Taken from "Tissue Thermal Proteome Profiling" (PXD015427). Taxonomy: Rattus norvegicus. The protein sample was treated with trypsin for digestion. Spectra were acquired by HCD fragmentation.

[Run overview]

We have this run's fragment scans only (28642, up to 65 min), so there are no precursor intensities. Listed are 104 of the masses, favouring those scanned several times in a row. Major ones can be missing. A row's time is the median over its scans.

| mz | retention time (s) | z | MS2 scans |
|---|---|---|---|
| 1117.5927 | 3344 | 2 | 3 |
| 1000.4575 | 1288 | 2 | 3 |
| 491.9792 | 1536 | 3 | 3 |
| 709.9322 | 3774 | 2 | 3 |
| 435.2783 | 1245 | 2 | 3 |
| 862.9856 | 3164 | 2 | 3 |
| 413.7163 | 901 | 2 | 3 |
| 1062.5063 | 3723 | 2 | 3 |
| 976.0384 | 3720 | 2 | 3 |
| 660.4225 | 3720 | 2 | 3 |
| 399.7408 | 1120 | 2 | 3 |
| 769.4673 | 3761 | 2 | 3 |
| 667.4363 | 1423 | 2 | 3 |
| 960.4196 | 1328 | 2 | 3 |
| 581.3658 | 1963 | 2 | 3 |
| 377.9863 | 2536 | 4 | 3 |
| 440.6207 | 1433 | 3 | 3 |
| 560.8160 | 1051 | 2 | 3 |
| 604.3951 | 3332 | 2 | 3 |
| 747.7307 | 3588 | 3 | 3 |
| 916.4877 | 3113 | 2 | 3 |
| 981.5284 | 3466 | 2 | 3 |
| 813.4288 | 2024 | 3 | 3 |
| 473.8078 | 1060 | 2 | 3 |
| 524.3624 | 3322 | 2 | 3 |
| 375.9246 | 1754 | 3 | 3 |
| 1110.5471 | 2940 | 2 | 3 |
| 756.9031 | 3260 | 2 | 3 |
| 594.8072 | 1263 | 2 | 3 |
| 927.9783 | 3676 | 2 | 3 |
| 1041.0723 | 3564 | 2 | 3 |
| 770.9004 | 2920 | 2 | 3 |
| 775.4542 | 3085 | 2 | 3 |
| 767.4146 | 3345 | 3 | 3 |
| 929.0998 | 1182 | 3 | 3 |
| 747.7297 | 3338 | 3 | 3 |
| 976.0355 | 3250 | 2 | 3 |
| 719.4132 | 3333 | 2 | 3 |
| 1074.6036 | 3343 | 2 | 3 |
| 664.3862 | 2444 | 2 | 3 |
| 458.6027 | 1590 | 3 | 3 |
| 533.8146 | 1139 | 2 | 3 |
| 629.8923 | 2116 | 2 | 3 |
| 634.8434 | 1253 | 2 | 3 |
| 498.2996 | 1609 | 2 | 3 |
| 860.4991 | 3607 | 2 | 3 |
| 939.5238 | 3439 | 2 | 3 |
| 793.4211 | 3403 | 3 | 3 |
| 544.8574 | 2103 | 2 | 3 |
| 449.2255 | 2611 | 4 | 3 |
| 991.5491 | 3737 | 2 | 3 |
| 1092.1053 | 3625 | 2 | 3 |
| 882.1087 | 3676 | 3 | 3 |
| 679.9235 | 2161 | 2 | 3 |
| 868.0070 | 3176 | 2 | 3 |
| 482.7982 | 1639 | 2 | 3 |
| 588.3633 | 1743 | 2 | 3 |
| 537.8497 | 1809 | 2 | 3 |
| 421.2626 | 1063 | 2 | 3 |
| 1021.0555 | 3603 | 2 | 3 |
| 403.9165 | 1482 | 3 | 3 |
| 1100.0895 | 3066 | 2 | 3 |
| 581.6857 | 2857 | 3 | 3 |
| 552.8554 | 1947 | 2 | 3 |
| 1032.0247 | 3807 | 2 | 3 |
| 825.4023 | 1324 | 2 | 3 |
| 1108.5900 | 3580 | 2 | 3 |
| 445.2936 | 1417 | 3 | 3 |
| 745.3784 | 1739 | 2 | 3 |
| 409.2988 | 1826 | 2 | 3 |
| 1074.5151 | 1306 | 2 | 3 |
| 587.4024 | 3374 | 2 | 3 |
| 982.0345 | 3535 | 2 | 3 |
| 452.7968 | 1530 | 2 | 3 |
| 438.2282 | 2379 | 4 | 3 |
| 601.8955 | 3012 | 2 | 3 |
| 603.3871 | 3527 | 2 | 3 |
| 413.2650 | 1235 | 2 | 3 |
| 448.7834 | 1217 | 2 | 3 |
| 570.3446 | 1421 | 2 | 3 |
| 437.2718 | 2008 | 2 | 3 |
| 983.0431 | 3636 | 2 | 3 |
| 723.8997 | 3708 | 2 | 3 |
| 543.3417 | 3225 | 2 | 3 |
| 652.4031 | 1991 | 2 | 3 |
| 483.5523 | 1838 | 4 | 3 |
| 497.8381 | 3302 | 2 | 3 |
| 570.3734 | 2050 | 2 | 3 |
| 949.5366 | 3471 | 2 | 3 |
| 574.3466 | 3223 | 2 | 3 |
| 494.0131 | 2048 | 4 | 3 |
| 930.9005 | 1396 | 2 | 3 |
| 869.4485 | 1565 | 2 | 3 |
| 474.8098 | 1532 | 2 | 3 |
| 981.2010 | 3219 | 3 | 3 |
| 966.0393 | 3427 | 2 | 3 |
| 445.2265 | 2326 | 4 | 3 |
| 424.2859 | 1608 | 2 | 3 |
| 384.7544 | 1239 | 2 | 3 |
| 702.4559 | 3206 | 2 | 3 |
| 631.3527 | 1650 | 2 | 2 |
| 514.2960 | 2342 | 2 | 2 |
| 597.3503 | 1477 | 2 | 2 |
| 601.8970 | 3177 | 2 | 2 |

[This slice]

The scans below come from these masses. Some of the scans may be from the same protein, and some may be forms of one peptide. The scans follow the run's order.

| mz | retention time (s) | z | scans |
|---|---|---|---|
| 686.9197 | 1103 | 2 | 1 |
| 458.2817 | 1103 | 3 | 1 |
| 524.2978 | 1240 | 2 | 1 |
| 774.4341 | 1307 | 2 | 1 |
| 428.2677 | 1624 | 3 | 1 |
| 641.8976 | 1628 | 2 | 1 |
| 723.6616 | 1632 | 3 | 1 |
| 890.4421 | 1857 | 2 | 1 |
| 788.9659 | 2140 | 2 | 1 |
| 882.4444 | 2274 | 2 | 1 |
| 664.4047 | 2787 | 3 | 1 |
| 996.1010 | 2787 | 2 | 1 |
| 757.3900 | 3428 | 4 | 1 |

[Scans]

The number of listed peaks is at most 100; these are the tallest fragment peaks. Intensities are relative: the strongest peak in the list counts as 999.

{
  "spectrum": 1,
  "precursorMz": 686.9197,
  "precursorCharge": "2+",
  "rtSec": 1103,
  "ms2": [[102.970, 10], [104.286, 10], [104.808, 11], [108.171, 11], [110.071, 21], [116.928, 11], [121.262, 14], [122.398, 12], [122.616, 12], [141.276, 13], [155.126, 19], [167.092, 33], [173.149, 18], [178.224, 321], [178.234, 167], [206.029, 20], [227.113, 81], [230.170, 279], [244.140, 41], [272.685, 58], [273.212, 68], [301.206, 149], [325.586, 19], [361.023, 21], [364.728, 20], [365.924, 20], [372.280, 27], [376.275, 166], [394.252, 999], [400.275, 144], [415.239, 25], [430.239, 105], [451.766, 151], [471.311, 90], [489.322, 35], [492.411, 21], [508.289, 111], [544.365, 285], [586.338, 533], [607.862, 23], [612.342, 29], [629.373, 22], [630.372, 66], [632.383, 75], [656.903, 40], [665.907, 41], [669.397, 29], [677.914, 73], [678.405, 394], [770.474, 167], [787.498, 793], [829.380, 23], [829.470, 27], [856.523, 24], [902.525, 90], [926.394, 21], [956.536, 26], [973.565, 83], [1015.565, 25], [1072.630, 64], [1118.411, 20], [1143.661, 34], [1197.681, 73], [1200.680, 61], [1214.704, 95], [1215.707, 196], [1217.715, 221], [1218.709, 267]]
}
Assigned peaks: y1 (376.275) | y3 (544.365) | y5 (787.498) | y5²⁺ (394.252) | y6 (902.525) | y6²⁺ (451.766) | y7 (973.565) | y8 (1072.630) | b1 (301.206) | b2 (400.275) | b3 (471.311) | b4 (586.338) | b6 (829.470) | b6²⁺ (415.239) | y5-NH3 (770.474) | y7-NH3 (956.536) | a1 (273.212) | a2 (372.280) | precursor-H2O²⁺ (677.914) | precursor-NH3²⁺ (678.405) | SR internal (244.140) | whole tag (230.170)
Call: [TMT6plex]-AVAN[Deamidated]SRPAK[TMT6plex] (confidence 0.99)
Source protein: Vinculin (Vcl, P85972)

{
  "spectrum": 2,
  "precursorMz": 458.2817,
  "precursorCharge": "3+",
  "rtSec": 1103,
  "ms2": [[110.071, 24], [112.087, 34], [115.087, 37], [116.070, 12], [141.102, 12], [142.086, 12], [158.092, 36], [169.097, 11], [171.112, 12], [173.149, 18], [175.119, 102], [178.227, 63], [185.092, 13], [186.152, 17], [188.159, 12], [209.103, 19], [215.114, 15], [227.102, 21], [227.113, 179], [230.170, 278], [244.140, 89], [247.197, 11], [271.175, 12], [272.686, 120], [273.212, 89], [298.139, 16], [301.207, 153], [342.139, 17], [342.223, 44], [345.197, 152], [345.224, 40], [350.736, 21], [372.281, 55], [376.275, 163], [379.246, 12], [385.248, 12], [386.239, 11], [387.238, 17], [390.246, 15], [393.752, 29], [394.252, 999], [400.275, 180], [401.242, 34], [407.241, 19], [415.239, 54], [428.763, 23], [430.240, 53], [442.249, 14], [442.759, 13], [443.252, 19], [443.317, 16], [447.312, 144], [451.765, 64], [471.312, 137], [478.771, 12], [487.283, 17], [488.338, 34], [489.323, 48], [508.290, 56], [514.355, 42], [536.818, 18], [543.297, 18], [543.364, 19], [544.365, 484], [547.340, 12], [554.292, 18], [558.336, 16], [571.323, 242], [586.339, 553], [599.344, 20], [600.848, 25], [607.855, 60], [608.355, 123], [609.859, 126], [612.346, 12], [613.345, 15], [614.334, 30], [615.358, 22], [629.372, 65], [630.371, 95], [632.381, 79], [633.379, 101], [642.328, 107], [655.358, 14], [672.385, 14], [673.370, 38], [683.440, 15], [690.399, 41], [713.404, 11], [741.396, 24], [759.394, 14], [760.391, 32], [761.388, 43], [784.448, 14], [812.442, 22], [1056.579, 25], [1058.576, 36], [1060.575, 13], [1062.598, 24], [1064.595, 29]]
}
Same neutral mass as scan 1, in a different charge state and at about the same time. Shared peaks include scan 1's b2, b3, b4, b6²⁺, y1, y3, y5²⁺ and y6²⁺.
Assigned peaks: y1 (376.275) | y2 (447.312) | y3 (544.365) | y3²⁺ (272.686) | y4²⁺ (350.736) | y5²⁺ (394.252) | y6²⁺ (451.765) | y7²⁺ (487.283) | y8²⁺ (536.818) | b1 (301.207) | b2 (400.275) | b3 (471.312) | b4 (586.339) | b5 (673.370) | b6²⁺ (415.239) | y4-NH3 (683.440) | y4-NH3²⁺ (342.223) | y5-H2O²⁺ (385.248) | y6-H2O²⁺ (442.759) | y6-NH3²⁺ (443.252) | y7-NH3²⁺ (478.771) | b5-H2O (655.358) | b6-NH3 (812.442) | a1 (273.212) | a2 (372.281) | a3 (443.317) | PA-CO internal (141.102) | PA internal (169.097) | VA internal (171.112) | SR internal (244.140) | R-NH3 immonium (112.087) | whole tag (230.170)
Call: [TMT6plex]-AVAN[Deamidated]SRPAK[TMT6plex] (confidence 0.99)
Source protein: Vinculin (Vcl, P85972)

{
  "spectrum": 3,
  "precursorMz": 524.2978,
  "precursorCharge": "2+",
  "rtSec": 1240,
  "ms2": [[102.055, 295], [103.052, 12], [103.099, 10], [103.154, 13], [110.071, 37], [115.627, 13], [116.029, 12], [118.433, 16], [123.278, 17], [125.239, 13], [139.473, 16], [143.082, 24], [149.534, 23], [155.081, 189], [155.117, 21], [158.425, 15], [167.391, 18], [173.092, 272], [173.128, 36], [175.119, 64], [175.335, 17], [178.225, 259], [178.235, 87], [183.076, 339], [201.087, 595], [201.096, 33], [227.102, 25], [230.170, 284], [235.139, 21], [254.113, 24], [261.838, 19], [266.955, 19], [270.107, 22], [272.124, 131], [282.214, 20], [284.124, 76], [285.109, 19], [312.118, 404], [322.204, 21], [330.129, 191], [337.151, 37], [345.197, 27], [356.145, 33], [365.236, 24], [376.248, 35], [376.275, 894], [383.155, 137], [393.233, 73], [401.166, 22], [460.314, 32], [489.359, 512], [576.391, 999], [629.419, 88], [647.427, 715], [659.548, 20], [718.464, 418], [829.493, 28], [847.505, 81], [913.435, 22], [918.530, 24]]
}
Assigned peaks: y1 (376.275) | y2 (489.359) | y3 (576.391) | y4 (647.427) | y5 (718.464) | y6 (847.505) | b2 (201.087) | b3 (330.129) | b4 (401.166) | y4-H2O (629.419) | y6-H2O (829.493) | b2-H2O (183.076) | b3-H2O (312.118) | b4-H2O (383.155) | a1 (102.055) | a2 (173.092) | AA internal (143.082) | AEA-H2O internal (254.113) | AEA internal (272.124) | whole tag (230.170)
Call: EAEAASIK[TMT6plex] (confidence 0.99)
Source protein: Vinculin (Vcl, P85972)

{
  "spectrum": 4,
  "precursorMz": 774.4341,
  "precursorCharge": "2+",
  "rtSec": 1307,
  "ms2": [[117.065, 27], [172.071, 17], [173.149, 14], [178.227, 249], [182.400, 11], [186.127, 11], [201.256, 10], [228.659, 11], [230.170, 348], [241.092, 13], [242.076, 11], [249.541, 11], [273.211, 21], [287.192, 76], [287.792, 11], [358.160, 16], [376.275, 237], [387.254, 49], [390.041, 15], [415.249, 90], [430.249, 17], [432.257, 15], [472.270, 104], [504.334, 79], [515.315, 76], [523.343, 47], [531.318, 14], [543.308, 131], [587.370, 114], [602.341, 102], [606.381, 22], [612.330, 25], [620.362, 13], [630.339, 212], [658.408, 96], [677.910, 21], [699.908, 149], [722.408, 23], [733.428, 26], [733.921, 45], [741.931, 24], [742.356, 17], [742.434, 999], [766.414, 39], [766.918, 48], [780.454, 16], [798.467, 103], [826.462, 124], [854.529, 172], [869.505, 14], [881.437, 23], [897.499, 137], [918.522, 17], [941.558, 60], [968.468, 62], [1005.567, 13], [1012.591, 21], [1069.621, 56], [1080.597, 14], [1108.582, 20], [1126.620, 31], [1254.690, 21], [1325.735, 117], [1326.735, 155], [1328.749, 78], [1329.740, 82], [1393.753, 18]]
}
Assigned peaks: y1 (376.275) | y2 (504.334) | y4 (722.408) | y6 (918.522) | y7 (1005.567) | b1 (287.192) | b2 (415.249) | b3 (472.270) | b4 (543.308) | b5 (630.339) | b7 (826.462) | b8 (897.499) | y3-CH4SO (587.370) | y4-CH4SO (658.408) | y6-CH4SO (854.529) | y7-CH4SO (941.558) | y8-CH4SO (1012.591) | y9-CH4SO (1069.621) | b5-H2O (612.330) | a2 (387.254) | a4 (515.315) | a5 (602.341) | a7 (798.467) | a8 (869.505) | precursor-CH4SO²⁺ (742.434) | whole tag (230.170)
Call: [TMT6plex]-GQGASPVAM[Oxidation]QK[TMT6plex] (confidence 0.99)
Source protein: Vinculin (Vcl, P85972)

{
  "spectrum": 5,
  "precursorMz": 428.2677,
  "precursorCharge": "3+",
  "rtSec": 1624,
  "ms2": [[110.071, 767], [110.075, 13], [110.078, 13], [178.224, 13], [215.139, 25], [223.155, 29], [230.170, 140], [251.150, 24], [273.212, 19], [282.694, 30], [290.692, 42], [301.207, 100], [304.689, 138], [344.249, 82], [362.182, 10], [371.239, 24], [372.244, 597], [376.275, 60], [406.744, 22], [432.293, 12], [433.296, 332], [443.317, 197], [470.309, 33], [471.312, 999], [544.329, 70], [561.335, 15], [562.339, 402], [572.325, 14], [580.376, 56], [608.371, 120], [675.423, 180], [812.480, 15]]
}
Assigned peaks: y1 (376.275) | y2 (433.296) | y3 (562.339) | y4 (675.423) | y5 (812.480) | y5²⁺ (406.744) | b1 (301.207) | b2 (372.244) | b3 (471.312) | b4 (608.371) | b4²⁺ (304.689) | y3-H2O (544.329) | a1 (273.212) | a2 (344.249) | a3 (443.317) | a4 (580.376) | HL-CO internal (223.155) | HL internal (251.150) | H immonium (110.071) | whole tag (230.170)
Call: [TMT6plex]-AAVHLEGK[TMT6plex] (confidence 0.99)
Source protein: Vinculin (Vcl, P85972)

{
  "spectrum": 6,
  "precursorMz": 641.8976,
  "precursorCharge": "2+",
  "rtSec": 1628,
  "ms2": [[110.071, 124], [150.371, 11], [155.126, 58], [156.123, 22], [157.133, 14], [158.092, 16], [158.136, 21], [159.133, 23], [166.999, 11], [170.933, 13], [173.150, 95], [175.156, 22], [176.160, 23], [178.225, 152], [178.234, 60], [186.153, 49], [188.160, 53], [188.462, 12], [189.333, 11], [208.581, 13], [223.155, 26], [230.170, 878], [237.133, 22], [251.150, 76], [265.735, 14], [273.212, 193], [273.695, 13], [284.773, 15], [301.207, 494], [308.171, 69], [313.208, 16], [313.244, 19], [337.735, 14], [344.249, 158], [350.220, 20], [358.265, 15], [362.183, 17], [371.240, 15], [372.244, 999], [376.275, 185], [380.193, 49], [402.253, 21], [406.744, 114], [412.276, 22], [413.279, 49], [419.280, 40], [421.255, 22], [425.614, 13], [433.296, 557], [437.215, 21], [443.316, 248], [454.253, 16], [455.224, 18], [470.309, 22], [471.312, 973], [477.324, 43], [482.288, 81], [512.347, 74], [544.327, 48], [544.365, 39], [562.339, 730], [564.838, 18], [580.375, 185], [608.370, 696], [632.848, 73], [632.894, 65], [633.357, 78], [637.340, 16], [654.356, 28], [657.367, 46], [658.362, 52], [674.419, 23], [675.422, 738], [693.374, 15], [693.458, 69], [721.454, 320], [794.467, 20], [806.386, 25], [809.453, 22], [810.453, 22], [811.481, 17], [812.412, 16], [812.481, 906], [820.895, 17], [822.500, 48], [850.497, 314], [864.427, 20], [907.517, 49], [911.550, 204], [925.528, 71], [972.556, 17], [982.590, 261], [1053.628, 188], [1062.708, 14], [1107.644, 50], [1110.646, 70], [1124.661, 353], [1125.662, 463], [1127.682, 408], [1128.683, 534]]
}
Same neutral mass as scan 5, at another charge and at about the same time. Recurring here: that scan's b3, b4, y1, y2, y3, y4, y5 and y5²⁺.
Assigned peaks: y1 (376.275) | y2 (433.296) | y3 (562.339) | y4 (675.422) | y5 (812.481) | y5²⁺ (406.744) | y6 (911.550) | y7 (982.590) | b1 (301.207) | b2 (372.244) | b3 (471.312) | b4 (608.370) | b5 (721.454) | b6 (850.497) | b7 (907.517) | y1-H2O (358.265) | y3-H2O (544.327) | y5-H2O (794.467) | a1 (273.212) | a2 (344.249) | a3 (443.316) | a4 (580.375) | a5 (693.458) | a6 (822.500) | precursor-H2O²⁺ (632.894) | HL-CO internal (223.155) | VH internal (237.133) | HL internal (251.150) | AVH internal (308.171) | VHL internal (350.220) | HLE-H2O internal (362.183) | HLE internal (380.193) | AVHL internal (421.255) | HLEG internal (437.215) | H immonium (110.071) | whole tag (230.170)
Call: [TMT6plex]-AAVHLEGK[TMT6plex] (confidence 0.99)
Source protein: Vinculin (Vcl, P85972)

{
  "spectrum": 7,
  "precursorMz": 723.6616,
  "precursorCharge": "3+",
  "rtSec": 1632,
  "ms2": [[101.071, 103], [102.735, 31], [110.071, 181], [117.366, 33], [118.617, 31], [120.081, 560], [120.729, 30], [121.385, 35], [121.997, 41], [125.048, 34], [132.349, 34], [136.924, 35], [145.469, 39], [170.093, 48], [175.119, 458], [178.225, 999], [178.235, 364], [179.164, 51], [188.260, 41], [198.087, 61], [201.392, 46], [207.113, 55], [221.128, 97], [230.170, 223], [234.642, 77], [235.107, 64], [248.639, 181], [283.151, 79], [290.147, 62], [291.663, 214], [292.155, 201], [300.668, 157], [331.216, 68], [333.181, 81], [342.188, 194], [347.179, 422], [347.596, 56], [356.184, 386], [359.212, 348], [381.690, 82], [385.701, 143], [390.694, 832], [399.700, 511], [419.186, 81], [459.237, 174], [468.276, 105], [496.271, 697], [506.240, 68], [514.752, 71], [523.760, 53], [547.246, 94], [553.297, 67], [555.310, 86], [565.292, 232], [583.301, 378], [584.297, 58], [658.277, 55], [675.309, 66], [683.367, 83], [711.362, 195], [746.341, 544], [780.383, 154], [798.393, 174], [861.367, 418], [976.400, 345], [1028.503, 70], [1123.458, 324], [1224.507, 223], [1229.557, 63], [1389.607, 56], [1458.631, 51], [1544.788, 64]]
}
Assigned peaks: y1 (175.119) | y2 (290.147) | y3 (419.186) | y4 (547.246) | y5 (675.309) | y6 (746.341) | y7 (861.367) | y8 (976.400) | y9 (1123.458) | y10 (1224.507) | b1 (359.212) | b2 (496.271) | b2²⁺ (248.639) | b3 (583.301) | b3²⁺ (292.155) | b4 (711.362) | b4²⁺ (356.184) | b5 (798.393) | b5²⁺ (399.700) | b7²⁺ (523.760) | y5-NH3 (658.277) | b3-H2O (565.292) | b3-H2O²⁺ (283.151) | b4-H2O²⁺ (347.179) | b5-H2O (780.383) | b5-H2O²⁺ (390.694) | b7-H2O (1028.503) | b7-H2O²⁺ (514.752) | a1 (331.216) | a2 (468.276) | a3 (555.310) | a4 (683.367) | SF-CO internal (207.113) | SF internal (235.107) | Q immonium (101.071) | H immonium (110.071) | F immonium (120.081) | whole tag (230.170)
Call: [TMT6plex]-EHSQSFTFDDAQQEDR (confidence 0.99)
Source protein: Chaperone Ric-8A (Ric8a, Q80ZG1)

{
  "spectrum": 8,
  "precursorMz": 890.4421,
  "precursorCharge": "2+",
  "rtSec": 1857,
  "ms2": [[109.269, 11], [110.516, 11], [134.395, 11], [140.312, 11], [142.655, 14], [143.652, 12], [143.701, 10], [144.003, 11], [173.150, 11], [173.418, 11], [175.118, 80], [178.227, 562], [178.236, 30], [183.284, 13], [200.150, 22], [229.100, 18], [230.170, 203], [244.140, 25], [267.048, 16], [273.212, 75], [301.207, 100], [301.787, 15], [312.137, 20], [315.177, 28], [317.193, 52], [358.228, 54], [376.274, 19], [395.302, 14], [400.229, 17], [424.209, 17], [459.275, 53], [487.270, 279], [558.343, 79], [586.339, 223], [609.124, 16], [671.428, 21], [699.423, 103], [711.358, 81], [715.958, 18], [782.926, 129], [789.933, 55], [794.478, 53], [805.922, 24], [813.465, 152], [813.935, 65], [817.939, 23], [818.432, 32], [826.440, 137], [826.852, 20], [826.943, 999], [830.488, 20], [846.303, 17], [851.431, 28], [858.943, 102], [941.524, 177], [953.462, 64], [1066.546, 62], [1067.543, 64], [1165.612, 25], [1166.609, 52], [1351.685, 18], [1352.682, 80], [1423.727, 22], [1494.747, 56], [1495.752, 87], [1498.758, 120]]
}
Assigned peaks: y1 (175.118) | y3 (317.193) | b1 (301.207) | b2 (358.228) | b3 (487.270) | b4 (586.339) | b5 (699.423) | b6 (813.465) | b7 (941.524) | y4-CH4SO (400.229) | a1 (273.212) | a3 (459.275) | a4 (558.343) | a5 (671.428) | whole tag (230.170)
Call: [TMT6plex]-AGEVINQPM[Oxidation]MM[Oxidation]AAR (confidence 0.45) or [TMT6plex]-AGEVINQPM[Oxidation]M[Oxidation]MAAR (confidence 0.30) or [TMT6plex]-AGEVINQPMM[Oxidation]M[Oxidation]AAR (confidence 0.25)
Source protein: Vinculin (Vcl, P85972)

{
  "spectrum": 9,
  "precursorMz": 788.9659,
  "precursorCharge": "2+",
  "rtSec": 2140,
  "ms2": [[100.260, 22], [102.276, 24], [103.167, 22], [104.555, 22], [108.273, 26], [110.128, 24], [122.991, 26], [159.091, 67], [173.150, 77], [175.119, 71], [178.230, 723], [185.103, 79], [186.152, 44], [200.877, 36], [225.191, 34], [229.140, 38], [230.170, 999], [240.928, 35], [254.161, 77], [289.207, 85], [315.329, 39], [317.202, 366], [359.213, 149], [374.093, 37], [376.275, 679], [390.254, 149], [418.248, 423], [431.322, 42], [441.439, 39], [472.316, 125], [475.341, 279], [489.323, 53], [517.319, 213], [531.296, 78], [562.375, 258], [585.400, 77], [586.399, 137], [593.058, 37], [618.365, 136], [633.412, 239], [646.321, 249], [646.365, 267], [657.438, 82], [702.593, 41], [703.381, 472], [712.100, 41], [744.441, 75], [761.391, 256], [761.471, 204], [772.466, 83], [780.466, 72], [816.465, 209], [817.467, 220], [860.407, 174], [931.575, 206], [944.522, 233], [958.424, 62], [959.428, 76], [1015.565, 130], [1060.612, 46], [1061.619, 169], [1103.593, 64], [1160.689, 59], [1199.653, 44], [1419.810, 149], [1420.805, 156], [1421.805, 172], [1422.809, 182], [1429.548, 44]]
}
Assigned peaks: y1 (376.275) | y2 (475.341) | y3 (562.375) | y4 (633.412) | y5 (761.471) | y7 (931.575) | y8 (1060.612) | b1 (317.202) | b2 (418.248) | b3 (517.319) | b4 (646.365) | b5 (703.381) | b6 (816.465) | b7 (944.522) | b8 (1015.565) | y5-NH3 (744.441) | a1 (289.207) | a2 (390.254) | a3 (489.323) | a4 (618.365) | whole tag (230.170) | b6 isotope (817.467)
Call: [TMT6plex]-STVEGIQASVK[TMT6plex] (confidence 0.99)
Source protein: Vinculin (Vcl, P85972)

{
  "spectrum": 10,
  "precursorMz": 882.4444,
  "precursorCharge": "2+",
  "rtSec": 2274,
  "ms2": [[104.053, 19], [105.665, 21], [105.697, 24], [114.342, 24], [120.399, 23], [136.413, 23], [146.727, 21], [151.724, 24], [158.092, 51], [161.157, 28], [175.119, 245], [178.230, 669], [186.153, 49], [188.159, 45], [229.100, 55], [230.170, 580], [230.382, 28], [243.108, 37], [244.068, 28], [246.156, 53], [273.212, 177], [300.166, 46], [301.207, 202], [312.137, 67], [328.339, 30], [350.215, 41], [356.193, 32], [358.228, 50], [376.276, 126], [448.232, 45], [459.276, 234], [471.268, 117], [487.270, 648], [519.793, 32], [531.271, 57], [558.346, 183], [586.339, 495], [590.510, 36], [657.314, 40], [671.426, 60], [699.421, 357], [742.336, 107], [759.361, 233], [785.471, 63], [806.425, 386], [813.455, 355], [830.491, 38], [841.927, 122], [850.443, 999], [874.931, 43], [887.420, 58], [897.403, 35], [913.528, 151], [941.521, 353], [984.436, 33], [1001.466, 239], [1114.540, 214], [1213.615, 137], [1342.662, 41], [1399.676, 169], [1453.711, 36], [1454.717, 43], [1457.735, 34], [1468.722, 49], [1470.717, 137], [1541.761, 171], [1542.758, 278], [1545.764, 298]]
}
Assigned peaks: y1 (175.119) | y2 (246.156) | y4 (448.232) | b1 (301.207) | b2 (358.228) | b3 (487.270) | b4 (586.339) | b5 (699.421) | b7 (941.521) | y1-NH3 (158.092) | y3-NH3 (300.166) | y7-CH4SO (759.361) | y8-CH4SO (887.420) | y9-CH4SO (1001.466) | y10-CH4SO (1114.540) | y11-CH4SO (1213.615) | y12-CH4SO (1342.662) | y13-CH4SO (1399.676) | a1 (273.212) | a3 (459.276) | a4 (558.346) | a5 (671.426) | a7 (913.528) | precursor-CH4SO²⁺ (850.443) | INQ internal (356.193) | M immonium (104.053) | whole tag (230.170)
Call: [TMT6plex]-AGEVINQPM[Oxidation]MMAAR (confidence 0.65) or [TMT6plex]-AGEVINQPMM[Oxidation]MAAR (confidence 0.35)
Source protein: Vinculin (Vcl, P85972)

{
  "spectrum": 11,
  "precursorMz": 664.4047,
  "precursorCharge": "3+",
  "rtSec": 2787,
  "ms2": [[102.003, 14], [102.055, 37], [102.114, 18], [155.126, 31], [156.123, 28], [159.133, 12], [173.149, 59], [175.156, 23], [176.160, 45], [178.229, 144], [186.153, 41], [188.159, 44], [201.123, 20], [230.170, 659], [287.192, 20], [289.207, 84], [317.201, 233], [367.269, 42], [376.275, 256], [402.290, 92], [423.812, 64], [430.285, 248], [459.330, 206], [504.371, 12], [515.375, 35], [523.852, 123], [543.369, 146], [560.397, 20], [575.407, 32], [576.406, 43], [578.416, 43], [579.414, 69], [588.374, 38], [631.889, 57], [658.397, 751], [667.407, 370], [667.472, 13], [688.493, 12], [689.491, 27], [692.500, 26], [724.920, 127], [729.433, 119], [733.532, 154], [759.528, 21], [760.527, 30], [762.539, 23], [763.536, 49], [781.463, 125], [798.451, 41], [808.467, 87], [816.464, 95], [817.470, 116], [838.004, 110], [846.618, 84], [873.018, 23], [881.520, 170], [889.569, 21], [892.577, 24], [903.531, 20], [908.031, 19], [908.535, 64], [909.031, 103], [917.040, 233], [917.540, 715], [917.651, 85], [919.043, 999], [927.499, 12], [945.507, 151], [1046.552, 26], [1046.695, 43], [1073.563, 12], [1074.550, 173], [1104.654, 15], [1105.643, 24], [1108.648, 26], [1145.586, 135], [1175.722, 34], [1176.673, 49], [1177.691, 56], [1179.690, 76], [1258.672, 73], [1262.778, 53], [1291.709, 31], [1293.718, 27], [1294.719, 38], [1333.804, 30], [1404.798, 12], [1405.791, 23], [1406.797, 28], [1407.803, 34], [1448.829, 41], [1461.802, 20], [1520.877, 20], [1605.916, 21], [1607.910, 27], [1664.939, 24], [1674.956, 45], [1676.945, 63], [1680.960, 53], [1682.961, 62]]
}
Assigned peaks: y1 (376.275) | y2 (733.532) | y2²⁺ (367.269) | y3 (846.618) | y3²⁺ (423.812) | y4 (917.651) | y4²⁺ (459.330) | y5 (1046.695) | y5²⁺ (523.852) | y6²⁺ (588.374) | y7 (1262.778) | y7²⁺ (631.889) | y8 (1333.804) | y8²⁺ (667.407) | y9 (1448.829) | y9²⁺ (724.920) | y10²⁺ (781.463) | y11²⁺ (838.004) | b1 (317.201) | b2 (430.285) | b3 (543.369) | b4 (658.397) | b5 (729.433) | b6 (816.464) | b7 (945.507) | b8 (1074.550) | b9 (1145.586) | b10 (1258.672) | b11²⁺ (808.467) | b6-H2O (798.451) | b7-H2O (927.499) | a1 (289.207) | a2 (402.290) | a3 (515.375) | a8 (1046.552) | E immonium (102.055) | whole tag (230.170)
Call: [TMT6plex]-SLLDASEEAIK[TMT6plex]K[TMT6plex] (confidence 0.99)
Source protein: Vinculin (Vcl, P85972)

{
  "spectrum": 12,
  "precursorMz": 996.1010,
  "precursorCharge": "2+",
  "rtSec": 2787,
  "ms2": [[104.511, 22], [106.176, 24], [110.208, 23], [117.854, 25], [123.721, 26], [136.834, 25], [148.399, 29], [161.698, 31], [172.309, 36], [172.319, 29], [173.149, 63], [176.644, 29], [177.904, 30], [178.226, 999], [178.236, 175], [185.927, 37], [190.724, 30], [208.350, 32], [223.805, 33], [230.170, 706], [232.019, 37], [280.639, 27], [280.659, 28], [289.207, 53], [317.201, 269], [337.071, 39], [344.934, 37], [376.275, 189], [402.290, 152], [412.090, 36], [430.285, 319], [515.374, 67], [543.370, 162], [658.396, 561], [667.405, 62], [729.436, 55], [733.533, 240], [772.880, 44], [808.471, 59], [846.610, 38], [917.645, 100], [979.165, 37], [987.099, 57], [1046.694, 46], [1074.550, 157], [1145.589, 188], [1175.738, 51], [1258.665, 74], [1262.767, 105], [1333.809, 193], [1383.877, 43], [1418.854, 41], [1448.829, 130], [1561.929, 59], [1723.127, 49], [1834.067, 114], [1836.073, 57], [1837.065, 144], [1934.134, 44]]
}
The same neutral mass as scan 11, in a different charge state and at about the same time. Recurring here: that scan's y2, y3, y4, y5, y7, y8, y8²⁺ and y9.
Assigned peaks: y1 (376.275) | y2 (733.533) | y3 (846.610) | y4 (917.645) | y5 (1046.694) | y6 (1175.738) | y7 (1262.767) | y8 (1333.809) | y8²⁺ (667.405) | y9 (1448.829) | y10 (1561.929) | b1 (317.201) | b2 (430.285) | b3 (543.370) | b4 (658.396) | b5 (729.436) | b8 (1074.550) | b9 (1145.589) | b10 (1258.665) | b11²⁺ (808.471) | a1 (289.207) | a2 (402.290) | a3 (515.374) | precursor-H2O²⁺ (987.099) | whole tag (230.170)
Call: [TMT6plex]-SLLDASEEAIK[TMT6plex]K[TMT6plex] (confidence 0.99)
Source protein: Vinculin (Vcl, P85972)

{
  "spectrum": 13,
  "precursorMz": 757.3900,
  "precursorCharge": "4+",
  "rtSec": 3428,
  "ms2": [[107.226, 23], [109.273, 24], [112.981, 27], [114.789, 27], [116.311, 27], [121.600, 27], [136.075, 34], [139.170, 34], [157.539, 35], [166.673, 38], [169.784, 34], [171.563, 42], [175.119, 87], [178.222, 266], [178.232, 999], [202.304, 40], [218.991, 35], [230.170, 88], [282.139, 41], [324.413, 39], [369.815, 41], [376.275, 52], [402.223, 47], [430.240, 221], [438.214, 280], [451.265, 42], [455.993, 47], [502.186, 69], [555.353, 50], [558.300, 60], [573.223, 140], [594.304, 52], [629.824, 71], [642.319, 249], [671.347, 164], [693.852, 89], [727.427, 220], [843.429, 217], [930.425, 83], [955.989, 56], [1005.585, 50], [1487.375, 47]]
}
Assigned peaks: y1 (175.119) | y5 (558.300) | y9 (930.425) | y13²⁺ (671.347) | y19²⁺ (955.989) | b5²⁺ (438.214) | b8²⁺ (594.304) | b9²⁺ (629.824) | b10²⁺ (693.852) | b13²⁺ (843.429) | whole tag (230.170)
Call: [TMT6plex]-C[Carbamidomethyl]DRVDQLAAQLADLAARGEGESPQAR (confidence 0.90)
Source protein: Vinculin (Vcl, P85972)

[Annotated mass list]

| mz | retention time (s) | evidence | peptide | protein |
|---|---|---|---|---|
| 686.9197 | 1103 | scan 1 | [TMT6plex]-AVAN[Deamidated]SRPAK[TMT6plex] | Vcl |
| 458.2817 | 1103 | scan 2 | [TMT6plex]-AVAN[Deamidated]SRPAK[TMT6plex] | Vcl |
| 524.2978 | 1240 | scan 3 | EAEAASIK[TMT6plex] | Vcl |
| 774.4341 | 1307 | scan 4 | [TMT6plex]-GQGASPVAM[Oxidation]QK[TMT6plex] | Vcl |
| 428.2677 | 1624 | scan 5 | [TMT6plex]-AAVHLEGK[TMT6plex] | Vcl |
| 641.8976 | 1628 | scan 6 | [TMT6plex]-AAVHLEGK[TMT6plex] | Vcl |
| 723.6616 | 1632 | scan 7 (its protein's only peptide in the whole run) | [TMT6plex]-EHSQSFTFDDAQQEDR | Ric8a (rests on one peptide) |
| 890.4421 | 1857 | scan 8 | [TMT6plex]-AGEVINQPM[Oxidation]MM[Oxidation]AAR (site uncertain) | Vcl |
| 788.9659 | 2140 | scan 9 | [TMT6plex]-STVEGIQASVK[TMT6plex] | Vcl |
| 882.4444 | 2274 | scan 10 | [TMT6plex]-AGEVINQPM[Oxidation]MMAAR (site uncertain) | Vcl |
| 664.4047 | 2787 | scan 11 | [TMT6plex]-SLLDASEEAIK[TMT6plex]K[TMT6plex] | Vcl |
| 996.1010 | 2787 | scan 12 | [TMT6plex]-SLLDASEEAIK[TMT6plex]K[TMT6plex] | Vcl |
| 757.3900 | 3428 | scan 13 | [TMT6plex]-C[Carbamidomethyl]DRVDQLAAQLADLAARGEGESPQAR | Vcl |

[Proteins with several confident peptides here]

- Scans 1, 2, 3, 4, 5, 6, 8, 9, 10, 11, 12 and 13: 8 peptides of Vinculin (Vcl, P85972). These scans cover residues 342-352, 480-496, 545-570, 656-666, 721-732, 890-903 and 1040-1047 of its 1066 residues.